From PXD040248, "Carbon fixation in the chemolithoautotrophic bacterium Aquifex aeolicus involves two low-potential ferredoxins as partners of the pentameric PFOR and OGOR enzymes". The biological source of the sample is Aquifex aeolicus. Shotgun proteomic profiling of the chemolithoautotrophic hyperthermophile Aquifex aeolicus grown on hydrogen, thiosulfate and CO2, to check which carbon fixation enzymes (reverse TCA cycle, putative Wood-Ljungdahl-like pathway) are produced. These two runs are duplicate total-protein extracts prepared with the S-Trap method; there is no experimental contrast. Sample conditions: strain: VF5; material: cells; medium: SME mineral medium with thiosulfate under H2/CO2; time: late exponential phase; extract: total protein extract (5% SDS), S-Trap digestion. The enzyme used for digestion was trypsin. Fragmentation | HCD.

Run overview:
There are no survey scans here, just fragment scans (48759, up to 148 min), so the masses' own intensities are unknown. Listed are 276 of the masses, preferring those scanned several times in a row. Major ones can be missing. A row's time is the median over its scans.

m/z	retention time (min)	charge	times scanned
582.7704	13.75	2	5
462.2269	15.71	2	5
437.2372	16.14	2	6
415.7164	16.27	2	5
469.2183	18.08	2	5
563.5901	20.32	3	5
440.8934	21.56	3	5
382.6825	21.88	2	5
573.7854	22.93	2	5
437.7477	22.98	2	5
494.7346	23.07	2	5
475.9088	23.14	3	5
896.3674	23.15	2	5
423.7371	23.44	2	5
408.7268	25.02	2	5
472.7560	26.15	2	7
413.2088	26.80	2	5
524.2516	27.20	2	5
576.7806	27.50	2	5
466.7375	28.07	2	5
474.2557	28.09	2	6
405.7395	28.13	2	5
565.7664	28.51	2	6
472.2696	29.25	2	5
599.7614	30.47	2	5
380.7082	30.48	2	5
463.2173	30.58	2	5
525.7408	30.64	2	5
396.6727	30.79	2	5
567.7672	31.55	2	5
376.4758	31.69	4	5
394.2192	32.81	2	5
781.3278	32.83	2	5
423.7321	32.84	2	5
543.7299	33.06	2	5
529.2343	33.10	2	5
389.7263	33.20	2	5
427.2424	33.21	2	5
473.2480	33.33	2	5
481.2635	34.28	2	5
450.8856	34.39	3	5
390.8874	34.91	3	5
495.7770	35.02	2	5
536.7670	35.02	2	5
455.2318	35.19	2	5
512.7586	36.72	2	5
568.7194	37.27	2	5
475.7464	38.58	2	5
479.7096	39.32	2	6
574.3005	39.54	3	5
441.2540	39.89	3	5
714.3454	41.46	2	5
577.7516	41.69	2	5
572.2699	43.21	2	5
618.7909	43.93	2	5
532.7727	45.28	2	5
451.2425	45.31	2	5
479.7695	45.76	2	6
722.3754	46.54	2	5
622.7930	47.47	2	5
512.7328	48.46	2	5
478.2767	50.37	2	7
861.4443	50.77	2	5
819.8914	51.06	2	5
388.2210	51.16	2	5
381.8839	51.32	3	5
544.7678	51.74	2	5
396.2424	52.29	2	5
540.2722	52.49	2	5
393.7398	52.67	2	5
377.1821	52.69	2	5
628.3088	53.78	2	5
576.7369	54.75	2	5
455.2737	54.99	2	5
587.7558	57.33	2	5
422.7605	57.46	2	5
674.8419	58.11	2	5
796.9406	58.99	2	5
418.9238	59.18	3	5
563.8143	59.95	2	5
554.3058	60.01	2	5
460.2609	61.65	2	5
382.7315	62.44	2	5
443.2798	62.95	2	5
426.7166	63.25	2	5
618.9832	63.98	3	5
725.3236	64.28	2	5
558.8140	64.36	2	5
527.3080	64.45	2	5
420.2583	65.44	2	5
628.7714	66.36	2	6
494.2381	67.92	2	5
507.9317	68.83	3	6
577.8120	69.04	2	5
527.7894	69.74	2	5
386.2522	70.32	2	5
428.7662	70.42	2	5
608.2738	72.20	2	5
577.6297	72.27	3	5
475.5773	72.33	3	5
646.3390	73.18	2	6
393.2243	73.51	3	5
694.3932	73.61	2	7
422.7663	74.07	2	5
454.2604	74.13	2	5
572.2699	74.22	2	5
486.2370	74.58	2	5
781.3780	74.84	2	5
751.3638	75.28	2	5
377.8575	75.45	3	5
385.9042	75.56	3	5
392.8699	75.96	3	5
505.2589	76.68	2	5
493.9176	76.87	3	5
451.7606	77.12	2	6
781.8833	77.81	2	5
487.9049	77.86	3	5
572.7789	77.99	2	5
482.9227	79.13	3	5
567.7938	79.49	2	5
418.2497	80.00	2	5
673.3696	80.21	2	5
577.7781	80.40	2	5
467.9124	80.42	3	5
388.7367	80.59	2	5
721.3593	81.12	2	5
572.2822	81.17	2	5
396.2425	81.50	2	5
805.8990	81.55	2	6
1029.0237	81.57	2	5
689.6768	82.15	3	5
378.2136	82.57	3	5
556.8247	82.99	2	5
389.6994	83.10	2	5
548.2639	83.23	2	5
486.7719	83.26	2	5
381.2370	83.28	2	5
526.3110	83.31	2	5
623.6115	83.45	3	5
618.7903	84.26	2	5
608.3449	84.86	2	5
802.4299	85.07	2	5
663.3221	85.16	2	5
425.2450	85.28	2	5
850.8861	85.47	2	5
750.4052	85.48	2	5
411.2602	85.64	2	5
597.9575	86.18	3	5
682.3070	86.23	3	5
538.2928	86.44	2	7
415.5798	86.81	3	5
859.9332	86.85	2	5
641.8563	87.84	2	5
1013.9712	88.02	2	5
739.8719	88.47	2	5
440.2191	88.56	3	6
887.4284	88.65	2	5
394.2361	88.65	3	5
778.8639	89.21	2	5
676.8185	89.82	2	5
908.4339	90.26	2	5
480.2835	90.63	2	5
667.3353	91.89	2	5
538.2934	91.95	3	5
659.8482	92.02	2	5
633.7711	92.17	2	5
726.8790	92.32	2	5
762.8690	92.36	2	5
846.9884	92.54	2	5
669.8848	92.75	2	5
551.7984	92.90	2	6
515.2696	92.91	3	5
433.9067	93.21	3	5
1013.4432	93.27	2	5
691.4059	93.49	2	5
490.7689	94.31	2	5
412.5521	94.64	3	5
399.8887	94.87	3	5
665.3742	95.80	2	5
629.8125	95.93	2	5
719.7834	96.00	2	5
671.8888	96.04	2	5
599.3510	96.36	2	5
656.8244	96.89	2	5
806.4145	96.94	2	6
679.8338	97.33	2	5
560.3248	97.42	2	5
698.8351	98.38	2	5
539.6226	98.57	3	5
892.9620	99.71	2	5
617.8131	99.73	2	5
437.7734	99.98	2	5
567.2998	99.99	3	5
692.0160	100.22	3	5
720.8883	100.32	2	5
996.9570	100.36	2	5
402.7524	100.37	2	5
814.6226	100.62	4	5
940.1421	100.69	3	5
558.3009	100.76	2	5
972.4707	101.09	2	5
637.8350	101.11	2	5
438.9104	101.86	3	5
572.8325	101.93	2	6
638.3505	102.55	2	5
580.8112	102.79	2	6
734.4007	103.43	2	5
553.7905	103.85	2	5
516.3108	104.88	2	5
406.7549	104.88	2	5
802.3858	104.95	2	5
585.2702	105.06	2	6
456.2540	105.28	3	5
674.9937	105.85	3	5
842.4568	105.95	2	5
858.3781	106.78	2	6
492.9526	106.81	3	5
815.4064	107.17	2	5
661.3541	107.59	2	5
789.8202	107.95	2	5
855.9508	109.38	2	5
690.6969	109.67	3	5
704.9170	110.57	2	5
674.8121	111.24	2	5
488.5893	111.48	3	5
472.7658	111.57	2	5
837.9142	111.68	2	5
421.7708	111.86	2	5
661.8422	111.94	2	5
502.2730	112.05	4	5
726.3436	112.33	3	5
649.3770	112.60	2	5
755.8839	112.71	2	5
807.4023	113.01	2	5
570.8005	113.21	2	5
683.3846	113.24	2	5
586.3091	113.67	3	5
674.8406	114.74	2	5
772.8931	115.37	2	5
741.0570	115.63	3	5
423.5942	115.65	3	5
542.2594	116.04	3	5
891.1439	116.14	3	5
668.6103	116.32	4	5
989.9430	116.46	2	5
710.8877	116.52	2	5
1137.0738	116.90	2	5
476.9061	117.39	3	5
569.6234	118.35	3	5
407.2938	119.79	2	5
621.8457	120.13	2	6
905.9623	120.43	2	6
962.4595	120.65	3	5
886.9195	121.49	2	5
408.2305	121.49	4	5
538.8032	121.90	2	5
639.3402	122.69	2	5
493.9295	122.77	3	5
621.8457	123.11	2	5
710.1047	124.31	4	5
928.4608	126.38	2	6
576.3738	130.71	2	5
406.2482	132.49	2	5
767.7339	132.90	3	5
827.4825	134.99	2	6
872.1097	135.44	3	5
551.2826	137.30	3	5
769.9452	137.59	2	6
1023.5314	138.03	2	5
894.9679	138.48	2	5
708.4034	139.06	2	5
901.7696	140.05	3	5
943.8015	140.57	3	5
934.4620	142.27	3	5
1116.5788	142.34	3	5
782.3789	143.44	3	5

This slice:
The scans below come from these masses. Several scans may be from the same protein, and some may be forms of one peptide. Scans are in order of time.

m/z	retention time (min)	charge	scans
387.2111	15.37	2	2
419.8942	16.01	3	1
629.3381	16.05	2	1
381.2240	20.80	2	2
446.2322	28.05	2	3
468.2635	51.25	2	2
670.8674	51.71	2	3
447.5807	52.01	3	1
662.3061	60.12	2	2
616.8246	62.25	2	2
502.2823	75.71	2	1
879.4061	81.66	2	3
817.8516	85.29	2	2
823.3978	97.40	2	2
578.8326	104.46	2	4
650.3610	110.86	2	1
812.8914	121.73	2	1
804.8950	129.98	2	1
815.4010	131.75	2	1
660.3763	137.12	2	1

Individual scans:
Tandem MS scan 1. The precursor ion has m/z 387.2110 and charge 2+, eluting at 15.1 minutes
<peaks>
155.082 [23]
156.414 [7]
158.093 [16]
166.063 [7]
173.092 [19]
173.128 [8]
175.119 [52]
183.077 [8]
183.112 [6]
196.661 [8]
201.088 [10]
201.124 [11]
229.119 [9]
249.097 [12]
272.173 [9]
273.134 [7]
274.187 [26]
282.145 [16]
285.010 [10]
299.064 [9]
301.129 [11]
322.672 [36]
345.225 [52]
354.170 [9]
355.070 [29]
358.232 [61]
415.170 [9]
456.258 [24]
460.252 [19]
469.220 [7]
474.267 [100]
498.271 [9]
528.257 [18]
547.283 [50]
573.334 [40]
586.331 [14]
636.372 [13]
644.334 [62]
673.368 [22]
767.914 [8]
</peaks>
Putative peptide: EAVEAVR
Certainty: near certain
Ion assignments: y1-NH3 = 158.093 | a2 = 173.092 | y1 = 175.119 | b2-H2O = 183.077 | b2 = 201.088 | internal-VE-CO = 201.124 | internal-VE = 229.119 | y2 = 274.187 | b3-H2O = 282.145 | y3 = 345.225 | y4-H2O = 456.258 | y4 = 474.267 | y5 = 573.334

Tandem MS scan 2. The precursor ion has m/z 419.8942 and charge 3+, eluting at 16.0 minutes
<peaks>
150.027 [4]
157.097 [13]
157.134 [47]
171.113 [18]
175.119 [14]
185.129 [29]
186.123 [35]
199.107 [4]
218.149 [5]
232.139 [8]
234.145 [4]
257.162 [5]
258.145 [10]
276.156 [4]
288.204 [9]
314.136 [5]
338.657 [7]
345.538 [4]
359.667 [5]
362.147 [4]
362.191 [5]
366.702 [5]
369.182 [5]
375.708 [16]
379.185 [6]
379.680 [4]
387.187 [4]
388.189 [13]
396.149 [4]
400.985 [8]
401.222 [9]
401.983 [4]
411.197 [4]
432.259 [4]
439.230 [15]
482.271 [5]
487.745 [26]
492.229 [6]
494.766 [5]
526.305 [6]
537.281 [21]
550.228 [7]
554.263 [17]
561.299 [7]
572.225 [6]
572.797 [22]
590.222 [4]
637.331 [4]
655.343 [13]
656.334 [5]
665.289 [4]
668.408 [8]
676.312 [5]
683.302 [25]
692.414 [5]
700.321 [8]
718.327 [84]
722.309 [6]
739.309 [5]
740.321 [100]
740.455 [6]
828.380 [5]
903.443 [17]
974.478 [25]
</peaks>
Putative peptide: IAVAGKPESEEK
Certainty: near certain
Ion assignments: a2 = 157.134 | b2 = 185.129 | internal-AGK = 257.162 | y2-H2O = 258.145 | y2 = 276.156 | internal-PES = 314.136 | y6++ = 359.667 | y3-H2O = 387.187 | y9++ = 487.745 | y4 = 492.229 | y10++ = 537.281 | internal-PESEE = 572.225 | y11++ = 572.797 | y6-H2O = 700.321 | y6 = 718.327 | y8 = 903.443 | y9 = 974.478

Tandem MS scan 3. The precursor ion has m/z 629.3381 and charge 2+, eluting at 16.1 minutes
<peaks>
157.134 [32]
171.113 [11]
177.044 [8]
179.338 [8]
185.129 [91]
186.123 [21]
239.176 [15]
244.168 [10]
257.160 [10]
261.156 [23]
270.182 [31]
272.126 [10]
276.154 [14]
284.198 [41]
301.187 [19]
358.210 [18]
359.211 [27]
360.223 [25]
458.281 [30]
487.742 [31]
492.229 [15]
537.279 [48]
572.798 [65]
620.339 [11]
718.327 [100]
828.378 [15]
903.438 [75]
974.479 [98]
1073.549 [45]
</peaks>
Same neutral mass as scan 2, in a different charge state and at about the same time. Shared peaks include that scan's y2, y4, y6, y8, y9, y9++, y10++ and y11++.
Putative peptide: IAVAGKPESEEK
Certainty: near certain
Ion assignments: a2 = 157.134 | internal-AV = 171.113 | b2 = 185.129 | internal-GK = 186.123 | internal-AGK = 257.160 | y2 = 276.154 | b3 = 284.198 | y9++ = 487.742 | y4 = 492.229 | y10++ = 537.279 | y11++ = 572.798 | precursor-H2O++ = 620.339 | y6 = 718.327 | y8 = 903.438 | y9 = 974.479 | y10 = 1073.549

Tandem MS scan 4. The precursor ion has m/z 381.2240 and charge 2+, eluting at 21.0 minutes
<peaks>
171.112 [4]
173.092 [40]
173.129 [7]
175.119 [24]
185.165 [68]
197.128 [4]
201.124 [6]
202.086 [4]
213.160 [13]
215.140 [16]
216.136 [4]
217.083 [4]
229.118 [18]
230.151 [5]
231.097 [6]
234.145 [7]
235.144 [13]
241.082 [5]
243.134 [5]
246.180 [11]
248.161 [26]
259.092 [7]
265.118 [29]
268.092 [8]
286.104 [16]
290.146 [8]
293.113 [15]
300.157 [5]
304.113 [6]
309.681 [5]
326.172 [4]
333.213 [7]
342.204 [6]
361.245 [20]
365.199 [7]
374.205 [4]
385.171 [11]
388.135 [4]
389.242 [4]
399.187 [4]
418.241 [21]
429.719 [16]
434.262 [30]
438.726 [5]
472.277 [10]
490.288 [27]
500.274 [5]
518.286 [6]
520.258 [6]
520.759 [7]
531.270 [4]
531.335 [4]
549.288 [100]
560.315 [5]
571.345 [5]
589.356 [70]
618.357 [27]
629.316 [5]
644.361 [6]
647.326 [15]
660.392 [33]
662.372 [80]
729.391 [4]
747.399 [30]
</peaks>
Putative peptide: TAVELTK
Certainty: near certain
Ion assignments: b2 = 173.092 | y2-H2O = 230.151 | y2 = 248.161 | internal-AVE = 300.157 | internal-VEL = 342.204 | y3 = 361.245 | y4-H2O = 472.277 | y4 = 490.288 | y5-H2O = 571.345 | y5 = 589.356 | y6 = 660.392

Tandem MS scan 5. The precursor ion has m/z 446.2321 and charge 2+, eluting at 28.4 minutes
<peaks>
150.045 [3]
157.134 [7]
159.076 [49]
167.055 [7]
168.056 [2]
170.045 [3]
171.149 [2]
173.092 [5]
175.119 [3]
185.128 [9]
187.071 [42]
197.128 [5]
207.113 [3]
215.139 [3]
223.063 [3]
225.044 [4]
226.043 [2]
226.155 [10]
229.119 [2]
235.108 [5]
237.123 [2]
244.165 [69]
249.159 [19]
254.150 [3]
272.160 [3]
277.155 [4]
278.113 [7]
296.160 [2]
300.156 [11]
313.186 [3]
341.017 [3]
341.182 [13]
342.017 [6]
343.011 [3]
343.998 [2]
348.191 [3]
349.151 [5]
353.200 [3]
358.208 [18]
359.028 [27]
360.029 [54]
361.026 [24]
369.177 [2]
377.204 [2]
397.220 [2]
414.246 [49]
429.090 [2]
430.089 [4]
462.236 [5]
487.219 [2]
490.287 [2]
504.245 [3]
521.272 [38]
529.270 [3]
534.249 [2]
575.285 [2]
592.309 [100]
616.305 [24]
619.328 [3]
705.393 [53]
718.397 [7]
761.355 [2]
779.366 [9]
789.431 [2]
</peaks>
Putative peptide: GEIAYNPK
Certainty: near certain
Ion assignments: internal-IA-CO = 157.134 | a2 = 159.076 | internal-IA = 185.128 | b2 = 187.071 | internal-AY-CO = 207.113 | y2-H2O = 226.155 | internal-AY = 235.108 | y2 = 244.165 | a3 = 272.160 | internal-YN = 278.113 | b3 = 300.156 | y3-NH3 = 341.182 | internal-IAY = 348.191 | internal-AYN = 349.151 | y6++ = 353.200 | y3 = 358.208 | internal-IAYN = 462.236 | y4-NH3 = 504.245 | y4 = 521.272 | y5-NH3 = 575.285 | y5 = 592.309 | y6 = 705.393

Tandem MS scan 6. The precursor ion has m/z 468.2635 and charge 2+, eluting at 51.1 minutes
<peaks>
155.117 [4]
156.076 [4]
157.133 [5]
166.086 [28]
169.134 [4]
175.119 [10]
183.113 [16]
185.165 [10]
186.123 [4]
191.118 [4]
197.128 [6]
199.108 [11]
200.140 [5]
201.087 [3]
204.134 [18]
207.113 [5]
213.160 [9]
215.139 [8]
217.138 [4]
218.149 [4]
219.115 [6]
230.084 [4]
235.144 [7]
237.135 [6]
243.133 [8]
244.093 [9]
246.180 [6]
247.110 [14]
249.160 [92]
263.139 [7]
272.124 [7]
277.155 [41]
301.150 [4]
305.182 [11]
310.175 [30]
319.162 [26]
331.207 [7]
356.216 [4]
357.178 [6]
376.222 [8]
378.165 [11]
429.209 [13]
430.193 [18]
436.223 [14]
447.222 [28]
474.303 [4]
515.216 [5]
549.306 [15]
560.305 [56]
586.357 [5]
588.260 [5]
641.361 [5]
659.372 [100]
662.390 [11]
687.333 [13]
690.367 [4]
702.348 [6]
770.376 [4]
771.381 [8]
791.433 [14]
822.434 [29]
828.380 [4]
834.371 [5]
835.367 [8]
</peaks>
Putative peptide: LYVIQDGK
Certainty: near certain
Ion assignments: internal-VI-CO = 185.165 | y2-H2O = 186.123 | y2 = 204.134 | internal-VI = 213.160 | internal-YV-CO = 235.144 | internal-QD = 244.093 | a2 = 249.160 | internal-YV = 263.139 | b2 = 277.155 | y3-H2O = 301.150 | y3 = 319.162 | internal-IQD = 357.178 | b3 = 376.222 | y4-H2O = 429.209 | y4-NH3 = 430.193 | y4 = 447.222 | y5 = 560.305 | y6-H2O = 641.361 | y6 = 659.372 | y7 = 822.434

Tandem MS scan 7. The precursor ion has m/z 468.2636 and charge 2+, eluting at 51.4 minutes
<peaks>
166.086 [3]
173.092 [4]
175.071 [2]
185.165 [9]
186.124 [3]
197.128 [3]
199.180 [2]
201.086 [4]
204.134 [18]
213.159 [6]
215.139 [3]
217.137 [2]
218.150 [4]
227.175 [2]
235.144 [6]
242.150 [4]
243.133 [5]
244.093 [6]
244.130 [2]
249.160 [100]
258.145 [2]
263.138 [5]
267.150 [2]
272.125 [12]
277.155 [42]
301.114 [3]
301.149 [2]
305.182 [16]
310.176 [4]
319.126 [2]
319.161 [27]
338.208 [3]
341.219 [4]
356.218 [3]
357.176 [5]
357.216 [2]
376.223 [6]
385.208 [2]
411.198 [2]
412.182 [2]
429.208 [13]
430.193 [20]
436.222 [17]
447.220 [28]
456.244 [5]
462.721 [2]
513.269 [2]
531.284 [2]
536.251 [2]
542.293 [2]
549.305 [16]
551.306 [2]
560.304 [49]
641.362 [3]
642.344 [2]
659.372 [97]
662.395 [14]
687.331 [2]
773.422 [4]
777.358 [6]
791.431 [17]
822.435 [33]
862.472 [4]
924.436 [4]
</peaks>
The same precursor as scan 6 and at about the same time. Recurring here: that scan's b2, b3, y2, y3, y4, y5, y6 and y7.
Putative peptide: LYVIQDGK
Certainty: near certain
Ion assignments: internal-VI-CO = 185.165 | y2-H2O = 186.124 | y2 = 204.134 | internal-VI = 213.159 | internal-YV-CO = 235.144 | internal-IQ = 242.150 | internal-QD = 244.093 | a2 = 249.160 | internal-YV = 263.138 | b2 = 277.155 | internal-QDG = 301.114 | y3-H2O = 301.149 | y3 = 319.161 | internal-VIQ = 341.219 | internal-IQD = 357.176 | b3 = 376.223 | y4-H2O = 429.208 | y4-NH3 = 430.193 | y4 = 447.220 | internal-VIQD = 456.244 | y5-H2O = 542.293 | y5 = 560.304 | y6-H2O = 641.362 | y6-NH3 = 642.344 | y6 = 659.372 | y7 = 822.435

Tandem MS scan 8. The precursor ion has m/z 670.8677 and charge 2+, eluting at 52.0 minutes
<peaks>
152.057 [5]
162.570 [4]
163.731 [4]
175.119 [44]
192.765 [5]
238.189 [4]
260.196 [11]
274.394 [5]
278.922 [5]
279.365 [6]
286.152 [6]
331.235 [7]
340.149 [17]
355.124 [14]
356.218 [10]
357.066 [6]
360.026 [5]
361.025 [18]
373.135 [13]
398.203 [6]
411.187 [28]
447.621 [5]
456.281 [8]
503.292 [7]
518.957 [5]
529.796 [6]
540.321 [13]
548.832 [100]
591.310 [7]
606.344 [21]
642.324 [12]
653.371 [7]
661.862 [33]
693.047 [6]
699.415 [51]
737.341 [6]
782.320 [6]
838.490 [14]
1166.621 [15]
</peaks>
Putative peptide: EDQLRPVSIQR
Certainty: near certain
Ion assignments: y1 = 175.119 | y2-NH3 = 286.152 | b3-H2O = 355.124 | b3 = 373.135 | y4 = 503.292 | y9-NH3++ = 540.321 | y9++ = 548.832 | y10++ = 606.344 | b5 = 642.324 | precursor-H2O++ = 661.862 | y6 = 699.415 | y7-NH3 = 838.490 | b10 = 1166.621

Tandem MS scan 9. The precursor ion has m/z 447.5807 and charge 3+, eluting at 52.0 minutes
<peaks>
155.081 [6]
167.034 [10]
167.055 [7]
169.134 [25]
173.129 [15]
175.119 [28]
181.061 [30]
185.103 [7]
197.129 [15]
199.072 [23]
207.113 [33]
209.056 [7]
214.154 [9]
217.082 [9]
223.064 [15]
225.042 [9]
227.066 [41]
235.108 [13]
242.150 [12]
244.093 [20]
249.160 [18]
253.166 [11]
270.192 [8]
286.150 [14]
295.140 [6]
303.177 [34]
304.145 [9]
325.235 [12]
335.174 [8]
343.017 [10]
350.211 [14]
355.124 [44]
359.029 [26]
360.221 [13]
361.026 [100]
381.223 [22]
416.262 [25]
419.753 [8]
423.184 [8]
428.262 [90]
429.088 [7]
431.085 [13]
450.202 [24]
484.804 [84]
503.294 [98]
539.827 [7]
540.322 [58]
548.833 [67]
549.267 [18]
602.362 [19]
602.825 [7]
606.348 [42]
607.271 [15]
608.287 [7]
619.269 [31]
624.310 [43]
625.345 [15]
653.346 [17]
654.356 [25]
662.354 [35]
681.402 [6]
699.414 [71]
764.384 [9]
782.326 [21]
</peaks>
The same neutral mass as scan 8, in a different charge state and at about the same time. Recurring here: scan 8's y1, y4, y6, y9++ and y10++.
Putative peptide: EDQLRPVSIQR
Certainty: near certain
Ion assignments: internal-PV-CO = 169.134 | y1 = 175.119 | internal-PV = 197.129 | internal-QL-CO = 214.154 | a2 = 217.082 | b2-H2O = 227.066 | internal-QL = 242.150 | internal-DQ = 244.093 | internal-LR = 270.192 | y2-NH3 = 286.150 | y2 = 303.177 | y6++ = 350.211 | b3-H2O = 355.124 | y3 = 416.262 | y7-NH3++ = 419.753 | y7++ = 428.262 | y8++ = 484.804 | y4 = 503.294 | y9-H2O++ = 539.827 | y9-NH3++ = 540.322 | y9++ = 548.833 | y5 = 602.362 | y10++ = 606.348 | b5-H2O = 624.310 | y6-H2O = 681.402 | y6 = 699.414

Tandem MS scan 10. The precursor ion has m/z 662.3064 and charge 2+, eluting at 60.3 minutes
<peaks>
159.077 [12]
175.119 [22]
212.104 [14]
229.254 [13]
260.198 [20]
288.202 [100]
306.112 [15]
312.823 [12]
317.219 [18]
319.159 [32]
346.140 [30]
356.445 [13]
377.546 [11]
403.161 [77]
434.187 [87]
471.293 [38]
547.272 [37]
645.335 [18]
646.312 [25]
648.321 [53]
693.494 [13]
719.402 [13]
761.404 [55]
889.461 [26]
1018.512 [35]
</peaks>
Putative peptide: unidentified

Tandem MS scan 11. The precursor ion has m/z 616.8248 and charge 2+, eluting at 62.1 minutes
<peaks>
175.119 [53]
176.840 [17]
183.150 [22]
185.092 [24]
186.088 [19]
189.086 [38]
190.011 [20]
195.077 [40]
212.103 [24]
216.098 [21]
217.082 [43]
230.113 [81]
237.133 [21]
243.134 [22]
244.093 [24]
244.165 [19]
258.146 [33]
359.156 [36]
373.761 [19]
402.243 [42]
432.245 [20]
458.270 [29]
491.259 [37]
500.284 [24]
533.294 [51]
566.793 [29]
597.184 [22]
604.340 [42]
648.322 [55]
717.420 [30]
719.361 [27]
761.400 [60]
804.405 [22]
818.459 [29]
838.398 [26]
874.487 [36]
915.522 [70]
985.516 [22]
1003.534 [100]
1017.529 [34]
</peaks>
Putative peptide: TQELLDTGVEK
Certainty: near certain
Ion assignments: b2-H2O = 212.103 | b2 = 230.113 | y2-H2O = 258.146 | b3 = 359.156 | y4 = 432.245 | y5 = 533.294 | y6 = 648.322 | y7 = 761.400 | y8 = 874.487 | y9-H2O = 985.516 | y9 = 1003.534

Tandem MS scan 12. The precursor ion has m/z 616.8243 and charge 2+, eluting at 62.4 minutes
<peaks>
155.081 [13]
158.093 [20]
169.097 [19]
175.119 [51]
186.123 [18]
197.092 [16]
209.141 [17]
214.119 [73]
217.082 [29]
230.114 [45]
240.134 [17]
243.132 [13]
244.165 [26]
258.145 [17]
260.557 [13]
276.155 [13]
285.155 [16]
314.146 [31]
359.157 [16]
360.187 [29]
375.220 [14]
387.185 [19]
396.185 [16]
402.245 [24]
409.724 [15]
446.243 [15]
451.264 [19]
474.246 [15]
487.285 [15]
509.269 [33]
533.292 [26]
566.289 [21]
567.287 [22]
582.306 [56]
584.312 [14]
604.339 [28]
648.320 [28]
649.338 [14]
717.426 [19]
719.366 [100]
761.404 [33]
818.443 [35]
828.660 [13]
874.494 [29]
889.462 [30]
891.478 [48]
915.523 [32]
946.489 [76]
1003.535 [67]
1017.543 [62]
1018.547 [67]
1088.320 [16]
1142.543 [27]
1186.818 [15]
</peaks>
The same precursor as scan 11 and at about the same time. Shared peaks include scan 11's b2, b3, y5, y6, y7, y8 and y9.
Putative peptide: TQELLDTGVEK
Certainty: near certain
Ion assignments: b2 = 230.114 | y2-H2O = 258.145 | y2 = 276.155 | b3 = 359.157 | y3 = 375.220 | internal-LDTG = 387.185 | y5 = 533.292 | y10++ = 566.289 | y6 = 648.320 | y7 = 761.404 | y8 = 874.494 | y9 = 1003.535
Probably mixed in: VNAGAVHMYIR [z=2] - y1 = 175.119 | b2 = 214.119 | b3 = 285.155 | y3 = 451.264 | y4 = 582.306 | b7 = 649.338 | y5 = 719.366 | y8 = 946.489

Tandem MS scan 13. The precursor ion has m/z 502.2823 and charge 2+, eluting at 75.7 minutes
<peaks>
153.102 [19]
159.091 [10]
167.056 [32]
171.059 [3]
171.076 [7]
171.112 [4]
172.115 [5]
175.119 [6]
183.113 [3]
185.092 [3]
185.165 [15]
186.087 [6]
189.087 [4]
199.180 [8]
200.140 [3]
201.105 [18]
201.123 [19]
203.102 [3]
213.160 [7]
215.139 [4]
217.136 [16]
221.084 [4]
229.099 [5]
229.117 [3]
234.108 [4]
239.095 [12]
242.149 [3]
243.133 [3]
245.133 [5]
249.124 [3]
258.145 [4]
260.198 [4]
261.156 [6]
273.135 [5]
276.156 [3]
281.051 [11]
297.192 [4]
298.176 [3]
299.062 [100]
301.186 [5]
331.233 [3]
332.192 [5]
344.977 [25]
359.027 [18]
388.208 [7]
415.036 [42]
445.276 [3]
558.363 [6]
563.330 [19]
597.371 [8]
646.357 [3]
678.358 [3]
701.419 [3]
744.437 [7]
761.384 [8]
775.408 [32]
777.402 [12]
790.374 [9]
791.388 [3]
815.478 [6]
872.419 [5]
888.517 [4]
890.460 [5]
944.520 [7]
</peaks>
Putative peptide: STAWLIANK
Certainty: very likely
Ion assignments: imm(W) = 159.091 | b2-H2O = 171.076 | b2 = 189.087 | y2 = 261.156 | y3 = 332.192 | y4 = 445.276 | y5 = 558.363 | y6 = 744.437 | y7 = 815.478

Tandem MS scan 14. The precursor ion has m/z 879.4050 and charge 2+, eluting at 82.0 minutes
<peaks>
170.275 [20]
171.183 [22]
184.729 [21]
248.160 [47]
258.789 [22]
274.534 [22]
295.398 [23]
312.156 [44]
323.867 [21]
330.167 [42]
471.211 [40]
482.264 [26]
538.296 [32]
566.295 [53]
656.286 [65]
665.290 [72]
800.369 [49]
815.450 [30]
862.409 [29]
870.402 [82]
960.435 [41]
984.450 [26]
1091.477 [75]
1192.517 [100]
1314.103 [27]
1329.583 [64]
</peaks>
Putative peptide: LSEVHTMGEEYSFTK
Certainty: near certain
Ion assignments: y2 = 248.160 | b3-H2O = 312.156 | b3 = 330.167 | y4 = 482.264 | b5 = 566.295 | y11-H2O++ = 656.286 | y11++ = 665.290 | precursor-H2O++ = 870.402 | y8 = 960.435 | b9 = 984.450 | y9 = 1091.477 | y10 = 1192.517 | y11 = 1329.583

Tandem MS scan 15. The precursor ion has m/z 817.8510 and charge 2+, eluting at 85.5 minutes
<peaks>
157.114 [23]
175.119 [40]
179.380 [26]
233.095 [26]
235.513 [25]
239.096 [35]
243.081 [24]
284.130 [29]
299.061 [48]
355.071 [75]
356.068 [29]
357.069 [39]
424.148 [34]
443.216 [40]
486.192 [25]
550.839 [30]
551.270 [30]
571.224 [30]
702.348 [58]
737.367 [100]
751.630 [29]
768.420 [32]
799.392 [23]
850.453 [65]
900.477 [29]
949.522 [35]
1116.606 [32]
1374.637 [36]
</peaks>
Putative peptide: no peptide assigned

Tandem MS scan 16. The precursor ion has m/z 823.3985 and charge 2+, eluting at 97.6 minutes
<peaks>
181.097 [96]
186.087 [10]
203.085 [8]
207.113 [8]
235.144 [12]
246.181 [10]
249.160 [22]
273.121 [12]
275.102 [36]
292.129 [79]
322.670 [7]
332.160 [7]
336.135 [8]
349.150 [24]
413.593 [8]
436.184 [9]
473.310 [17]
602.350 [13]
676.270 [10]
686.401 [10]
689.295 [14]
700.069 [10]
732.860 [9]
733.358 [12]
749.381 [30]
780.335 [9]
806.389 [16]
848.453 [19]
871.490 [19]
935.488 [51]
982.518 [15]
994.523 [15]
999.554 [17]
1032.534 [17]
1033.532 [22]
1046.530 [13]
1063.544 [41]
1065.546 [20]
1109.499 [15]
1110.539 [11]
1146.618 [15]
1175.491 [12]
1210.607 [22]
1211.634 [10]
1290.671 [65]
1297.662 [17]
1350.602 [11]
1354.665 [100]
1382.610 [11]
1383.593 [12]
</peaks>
Putative peptide: YQGSFQSVM[Oxidation]ENLVK
Certainty: near certain
Ion assignments: internal-QG = 186.087 | y2 = 246.181 | internal-QGS = 273.121 | b2-NH3 = 275.102 | b2 = 292.129 | b3 = 349.150 | b4 = 436.184 | y4 = 473.310 | y5 = 602.350 | y13-H2O++ = 732.860 | y13-NH3++ = 733.358 | y6 = 749.381 | b7-H2O = 780.335 | y7 = 848.453 | y8-CH4SO = 871.490 | y8 = 935.488 | y9 = 1063.544 | y10-CH4SO = 1146.618 | y10 = 1210.607 | y12-CH4SO = 1290.671 | y12 = 1354.665 | b12-H2O = 1382.610 | b12-NH3 = 1383.593

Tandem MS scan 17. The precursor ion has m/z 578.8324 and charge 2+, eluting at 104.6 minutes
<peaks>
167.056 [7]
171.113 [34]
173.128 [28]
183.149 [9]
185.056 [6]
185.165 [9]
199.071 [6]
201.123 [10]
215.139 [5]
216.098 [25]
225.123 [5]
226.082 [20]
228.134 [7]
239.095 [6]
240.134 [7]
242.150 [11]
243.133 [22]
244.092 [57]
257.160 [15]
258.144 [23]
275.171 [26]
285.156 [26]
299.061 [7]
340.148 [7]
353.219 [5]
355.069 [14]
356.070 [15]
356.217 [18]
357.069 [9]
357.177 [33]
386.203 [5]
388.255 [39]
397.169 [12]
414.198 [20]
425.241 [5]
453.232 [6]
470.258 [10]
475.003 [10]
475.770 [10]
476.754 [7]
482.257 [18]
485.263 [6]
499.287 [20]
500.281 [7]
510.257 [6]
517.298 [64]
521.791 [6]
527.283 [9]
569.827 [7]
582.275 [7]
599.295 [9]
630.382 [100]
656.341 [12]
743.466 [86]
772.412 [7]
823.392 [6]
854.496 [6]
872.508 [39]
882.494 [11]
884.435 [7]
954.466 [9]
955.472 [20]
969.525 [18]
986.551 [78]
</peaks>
Putative peptide: GINELIELQK
Certainty: near certain
Ion assignments: b2 = 171.113 | internal-EL-CO = 215.139 | internal-NE-CO = 216.098 | internal-EL-H2O = 225.123 | internal-NE-H2O = 226.082 | internal-IN = 228.134 | internal-LQ = 242.150 | internal-EL = 243.133 | internal-NE = 244.092 | a3 = 257.160 | y2-NH3 = 258.144 | y2 = 275.171 | b3 = 285.156 | internal-ELI = 356.217 | internal-INE = 357.177 | a4 = 386.203 | y3 = 388.255 | b4-NH3 = 397.169 | b4 = 414.198 | internal-INEL = 470.258 | y8-NH3++ = 485.263 | y4-H2O = 499.287 | b5-NH3 = 510.257 | y4 = 517.298 | b5 = 527.283 | precursor-H2O++ = 569.827 | y5 = 630.382 | y6 = 743.466 | y7-H2O = 854.496 | y7 = 872.508 | b8 = 882.494 | y8-NH3 = 969.525 | y8 = 986.551

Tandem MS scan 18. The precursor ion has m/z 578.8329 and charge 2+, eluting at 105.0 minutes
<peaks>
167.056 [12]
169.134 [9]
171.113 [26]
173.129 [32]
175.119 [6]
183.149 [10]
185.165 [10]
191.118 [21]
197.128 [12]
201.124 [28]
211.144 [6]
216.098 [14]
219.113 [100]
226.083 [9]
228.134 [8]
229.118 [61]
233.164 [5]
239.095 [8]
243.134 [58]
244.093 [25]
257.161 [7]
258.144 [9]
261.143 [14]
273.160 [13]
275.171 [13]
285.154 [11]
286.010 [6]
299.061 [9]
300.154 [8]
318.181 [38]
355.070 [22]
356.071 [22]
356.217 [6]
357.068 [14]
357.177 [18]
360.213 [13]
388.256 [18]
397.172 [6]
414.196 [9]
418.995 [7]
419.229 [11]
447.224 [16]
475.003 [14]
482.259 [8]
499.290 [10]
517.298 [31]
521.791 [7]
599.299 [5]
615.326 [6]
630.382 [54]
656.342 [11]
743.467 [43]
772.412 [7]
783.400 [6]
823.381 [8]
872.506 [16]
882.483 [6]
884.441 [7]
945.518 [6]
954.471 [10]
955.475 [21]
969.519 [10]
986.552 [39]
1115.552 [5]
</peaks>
The same precursor as scan 17 and at about the same time. Recurring here: scan 17's b4, y2, y3, y4, y5, y6, y7 and y8.
Putative peptide: GINELIELQK
Certainty: near certain
Ion assignments: b2 = 171.113 | a3 = 257.161 | y2-NH3 = 258.144 | y2 = 275.171 | b3 = 285.154 | internal-ELI = 356.217 | internal-INE = 357.177 | y3 = 388.256 | b4-NH3 = 397.172 | b4 = 414.196 | y4-H2O = 499.290 | y4 = 517.298 | y5 = 630.382 | y6 = 743.467 | y7 = 872.506 | y8-NH3 = 969.519 | y8 = 986.552

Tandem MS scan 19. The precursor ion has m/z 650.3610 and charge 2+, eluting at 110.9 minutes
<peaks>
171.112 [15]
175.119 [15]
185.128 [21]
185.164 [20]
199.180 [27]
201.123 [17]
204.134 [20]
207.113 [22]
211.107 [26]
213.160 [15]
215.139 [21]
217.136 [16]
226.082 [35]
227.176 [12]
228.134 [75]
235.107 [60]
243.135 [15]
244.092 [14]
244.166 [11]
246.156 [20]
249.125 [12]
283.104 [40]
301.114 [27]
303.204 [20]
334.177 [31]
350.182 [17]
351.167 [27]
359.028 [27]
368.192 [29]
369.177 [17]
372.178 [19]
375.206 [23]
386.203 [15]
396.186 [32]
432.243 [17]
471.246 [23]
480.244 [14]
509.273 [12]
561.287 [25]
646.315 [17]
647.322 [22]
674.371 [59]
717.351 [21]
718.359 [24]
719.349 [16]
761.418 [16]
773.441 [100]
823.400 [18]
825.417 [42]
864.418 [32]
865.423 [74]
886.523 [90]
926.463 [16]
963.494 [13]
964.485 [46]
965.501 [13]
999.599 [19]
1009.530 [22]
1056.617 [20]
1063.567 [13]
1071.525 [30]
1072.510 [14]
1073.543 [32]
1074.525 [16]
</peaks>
Putative peptide: ENGLIVIEEVGK
Certainty: near certain
Ion assignments: y2 = 204.134 | b2-H2O = 226.082 | b2 = 244.092 | b3-H2O = 283.104 | b3 = 301.114 | y3 = 303.204 | internal-IEE = 372.178 | b4-H2O = 396.186 | y4 = 432.243 | internal-VIEE = 471.246 | b5-H2O = 509.273 | y5 = 561.287 | y6 = 674.371 | y7 = 773.441 | y8 = 886.523 | y9 = 999.599
Probably mixed in: YAVVFAGIDDAR [z=2] - y1 = 175.119 | b2 = 235.107 | y2 = 246.156 | b3 = 334.177 | y6 = 646.315 | y7 = 717.351 | y8 = 864.418 | y9 = 963.494

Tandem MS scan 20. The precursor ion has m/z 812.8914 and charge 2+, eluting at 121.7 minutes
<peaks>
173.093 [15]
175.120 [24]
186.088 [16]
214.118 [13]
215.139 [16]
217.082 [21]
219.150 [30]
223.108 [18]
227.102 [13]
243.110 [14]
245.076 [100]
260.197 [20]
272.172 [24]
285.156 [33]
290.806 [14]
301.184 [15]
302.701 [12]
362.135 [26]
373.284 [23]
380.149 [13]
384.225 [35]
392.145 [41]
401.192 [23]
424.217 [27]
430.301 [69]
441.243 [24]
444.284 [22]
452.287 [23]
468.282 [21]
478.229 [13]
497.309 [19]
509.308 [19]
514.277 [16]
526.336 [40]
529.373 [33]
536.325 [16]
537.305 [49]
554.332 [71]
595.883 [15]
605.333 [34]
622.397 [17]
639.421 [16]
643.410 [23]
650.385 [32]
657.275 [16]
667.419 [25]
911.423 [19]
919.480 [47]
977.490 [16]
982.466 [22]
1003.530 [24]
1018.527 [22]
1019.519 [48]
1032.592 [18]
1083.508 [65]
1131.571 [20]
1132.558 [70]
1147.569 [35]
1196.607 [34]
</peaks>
Putative peptide: GQGWITAEYSM[Oxidation]LPR
Certainty: very likely
Ion assignments: y1 = 175.120 | b2 = 186.088 | b3 = 243.110 | y2 = 272.172 | y7 = 911.423 | y8 = 982.466 | y9-CH4SO = 1019.519 | y9 = 1083.508 | y10 = 1196.607

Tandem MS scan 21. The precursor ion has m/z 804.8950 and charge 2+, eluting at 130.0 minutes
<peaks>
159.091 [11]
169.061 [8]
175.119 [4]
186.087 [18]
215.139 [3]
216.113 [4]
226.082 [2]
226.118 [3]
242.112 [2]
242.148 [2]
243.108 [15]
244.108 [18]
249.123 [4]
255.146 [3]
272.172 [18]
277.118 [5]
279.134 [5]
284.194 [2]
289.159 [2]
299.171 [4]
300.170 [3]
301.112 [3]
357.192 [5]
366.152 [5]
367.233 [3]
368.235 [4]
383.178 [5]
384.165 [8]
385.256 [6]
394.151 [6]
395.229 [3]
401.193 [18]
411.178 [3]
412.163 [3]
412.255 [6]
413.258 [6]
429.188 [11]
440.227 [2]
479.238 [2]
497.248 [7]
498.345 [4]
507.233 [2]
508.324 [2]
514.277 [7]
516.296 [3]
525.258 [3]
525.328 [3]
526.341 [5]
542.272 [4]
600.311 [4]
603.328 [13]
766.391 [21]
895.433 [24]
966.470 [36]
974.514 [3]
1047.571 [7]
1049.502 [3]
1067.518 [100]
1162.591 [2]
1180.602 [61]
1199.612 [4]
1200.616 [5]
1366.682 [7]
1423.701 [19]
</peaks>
Compared with scan 20, the neutral mass is about 15.99 Da lighter. Recurring here: that scan's b2, b3, y1 and y2. Shifted by that mass: scan 20's y7 to 895.433, y8 to 966.470, y9 to 1067.518, y10 to 1180.602.
Putative peptide: GQGWITAEYSMLPR
Certainty: near certain
Ion assignments: imm(W) = 159.091 | b2-NH3 = 169.061 | y1 = 175.119 | b2 = 186.087 | internal-IT = 215.139 | internal-GW-CO = 216.113 | b3-NH3 = 226.082 | b3 = 243.108 | internal-GW = 244.108 | y2-NH3 = 255.146 | y2 = 272.172 | internal-WI = 300.170 | internal-GWI = 357.192 | y3 = 385.256 | a4 = 401.193 | b4-H2O = 411.178 | b4-NH3 = 412.163 | b4 = 429.188 | a5 = 514.277 | y4 = 516.296 | y9-H2O++ = 525.258 | b5 = 542.272 | y5 = 603.328 | y6 = 766.391 | y7 = 895.433 | y8 = 966.470 | y9-H2O = 1049.502 | y9 = 1067.518 | y10-H2O = 1162.591 | y10 = 1180.602 | y11 = 1366.682 | y12 = 1423.701

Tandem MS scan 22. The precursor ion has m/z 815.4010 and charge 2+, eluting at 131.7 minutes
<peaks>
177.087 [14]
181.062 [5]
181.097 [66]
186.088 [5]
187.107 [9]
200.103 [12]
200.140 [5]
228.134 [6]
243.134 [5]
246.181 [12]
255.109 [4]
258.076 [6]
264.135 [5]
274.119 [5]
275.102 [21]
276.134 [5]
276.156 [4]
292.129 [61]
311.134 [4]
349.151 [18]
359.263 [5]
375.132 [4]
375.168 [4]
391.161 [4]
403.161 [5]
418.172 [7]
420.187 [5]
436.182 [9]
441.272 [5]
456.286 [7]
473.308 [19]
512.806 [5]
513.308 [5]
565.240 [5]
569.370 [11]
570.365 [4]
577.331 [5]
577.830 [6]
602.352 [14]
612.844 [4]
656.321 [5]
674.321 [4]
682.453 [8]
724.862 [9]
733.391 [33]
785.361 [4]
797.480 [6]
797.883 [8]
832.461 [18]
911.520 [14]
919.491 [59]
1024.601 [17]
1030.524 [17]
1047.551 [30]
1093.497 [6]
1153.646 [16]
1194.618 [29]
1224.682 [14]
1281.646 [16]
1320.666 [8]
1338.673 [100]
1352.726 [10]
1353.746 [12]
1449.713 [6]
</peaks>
Against scan 16, this peptide measures about 16.00 Da lighter. Shared peaks include scan 16's b2, b3, b4, y2, y4 and y5. Moved by the same mass: scan 16's y6 to 733.391, y7 to 832.461, y8 to 919.491, y9 to 1047.551, y10 to 1194.618.
Putative peptide: YQGSFQSVMENLVK
Certainty: near certain
Ion assignments: internal-QG = 186.088 | internal-SV = 187.107 | internal-NL-CO = 200.140 | internal-NL = 228.134 | y2 = 246.181 | a2 = 264.135 | b2-H2O = 274.119 | b2-NH3 = 275.102 | internal-FQ = 276.134 | b2 = 292.129 | b3 = 349.151 | y3 = 359.263 | internal-MEN = 375.132 | b4-H2O = 418.172 | internal-QGSF = 420.187 | b4 = 436.182 | y4-NH3 = 456.286 | y4 = 473.308 | b5-H2O = 565.240 | y5 = 602.352 | y13-H2O++ = 724.862 | y6 = 733.391 | y7 = 832.461 | y8 = 919.491 | y9-NH3 = 1030.524 | y9 = 1047.551 | y10 = 1194.618 | y11 = 1281.646 | y12-H2O = 1320.666 | y12 = 1338.673 | y13-NH3 = 1449.713

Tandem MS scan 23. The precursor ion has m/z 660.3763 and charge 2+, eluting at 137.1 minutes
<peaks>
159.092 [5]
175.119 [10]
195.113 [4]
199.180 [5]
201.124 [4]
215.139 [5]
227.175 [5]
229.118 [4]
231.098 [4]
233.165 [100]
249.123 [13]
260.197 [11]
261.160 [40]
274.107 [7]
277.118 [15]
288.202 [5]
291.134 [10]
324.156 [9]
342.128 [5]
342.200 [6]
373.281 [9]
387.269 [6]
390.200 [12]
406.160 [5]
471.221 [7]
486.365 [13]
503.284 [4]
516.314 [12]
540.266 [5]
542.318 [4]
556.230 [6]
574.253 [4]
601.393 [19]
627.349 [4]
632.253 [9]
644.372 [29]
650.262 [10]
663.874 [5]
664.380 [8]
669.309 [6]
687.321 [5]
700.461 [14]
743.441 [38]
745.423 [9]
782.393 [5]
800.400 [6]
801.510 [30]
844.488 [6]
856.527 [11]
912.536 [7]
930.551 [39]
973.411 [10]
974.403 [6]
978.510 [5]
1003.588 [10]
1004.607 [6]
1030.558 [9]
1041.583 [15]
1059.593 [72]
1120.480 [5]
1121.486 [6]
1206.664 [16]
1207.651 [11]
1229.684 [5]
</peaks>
Putative peptide: LFEETVDLLLK
Certainty: near certain
Ion assignments: internal-LL-CO = 199.180 | internal-TV = 201.124 | internal-LL = 227.175 | internal-DL = 229.118 | internal-ET = 231.098 | a2 = 233.165 | internal-FE-CO = 249.123 | y2 = 260.197 | b2 = 261.160 | internal-FE = 277.118 | internal-DLL = 342.200 | y3 = 373.281 | b3 = 390.200 | internal-FEE = 406.160 | y4 = 486.365 | y5 = 601.393 | y6 = 700.461 | y7 = 801.510 | y8-H2O = 912.536 | y8 = 930.551 | y9-H2O = 1041.583 | y9 = 1059.593 | y10 = 1206.664
Probably mixed in: VGGGM[Oxidation]TMPPEFIVQEVLR [z=3] - y1 = 175.119 | y2 = 288.202 | y3 = 387.269 | y4 = 516.314 | y5 = 644.372 | b7 = 650.262 | y6 = 743.441 | y7 = 856.527 | b10 = 973.411 | y8 = 1003.588 | b11 = 1120.480 | y10 = 1229.684

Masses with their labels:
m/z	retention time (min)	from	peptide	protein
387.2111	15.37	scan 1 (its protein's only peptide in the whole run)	EAVEAVR	deoC (rests on one peptide)
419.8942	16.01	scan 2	IAVAGKPESEEK	hisG
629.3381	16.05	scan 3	IAVAGKPESEEK	hisG
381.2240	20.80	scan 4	TAVELTK	rph
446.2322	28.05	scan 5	GEIAYNPK	aq_1791
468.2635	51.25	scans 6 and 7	LYVIQDGK	rph
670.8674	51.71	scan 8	EDQLRPVSIQR	rph
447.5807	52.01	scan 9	EDQLRPVSIQR	rph
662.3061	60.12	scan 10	unknown	-
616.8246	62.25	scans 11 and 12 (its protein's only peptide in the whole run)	TQELLDTGVEK	Uncharacterized protein (O67482) (rests on one peptide)
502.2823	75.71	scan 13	STAWLIANK	hisG
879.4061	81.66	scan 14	LSEVHTMGEEYSFTK	rph
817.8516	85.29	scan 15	unknown	-
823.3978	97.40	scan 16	YQGSFQSVM[Oxidation]ENLVK	aq_1791
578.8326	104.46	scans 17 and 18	GINELIELQK	rph
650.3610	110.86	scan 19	ENGLIVIEEVGK	hisG
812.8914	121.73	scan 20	GQGWITAEYSM[Oxidation]LPR	rph
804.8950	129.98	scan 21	GQGWITAEYSMLPR	rph
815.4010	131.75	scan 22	YQGSFQSVMENLVK	aq_1791
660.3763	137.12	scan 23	LFEETVDLLLK	hisG

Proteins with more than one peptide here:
- Scans 2, 3, 13, 19 and 23: 4 peptides of ATP phosphoribosyltransferase (hisG, O67543). These scans cover residues 11-21, 91-102 and 163-183 of its 214 residues.
- Scans 4, 6, 7, 8, 9, 14, 17, 18, 20 and 21: 6 peptides of Ribonuclease PH (rph, O67069). These scans cover residues 8-18, 55-68, 100-106, 197-211, 224-233 and 235-242 of its 255 residues.
- Scans 5, 16 and 22: 2 peptides of Uncharacterized protein aq_1791 (aq_1791, O67660). These scans cover residues 14-27 and 96-103 of its 127 residues.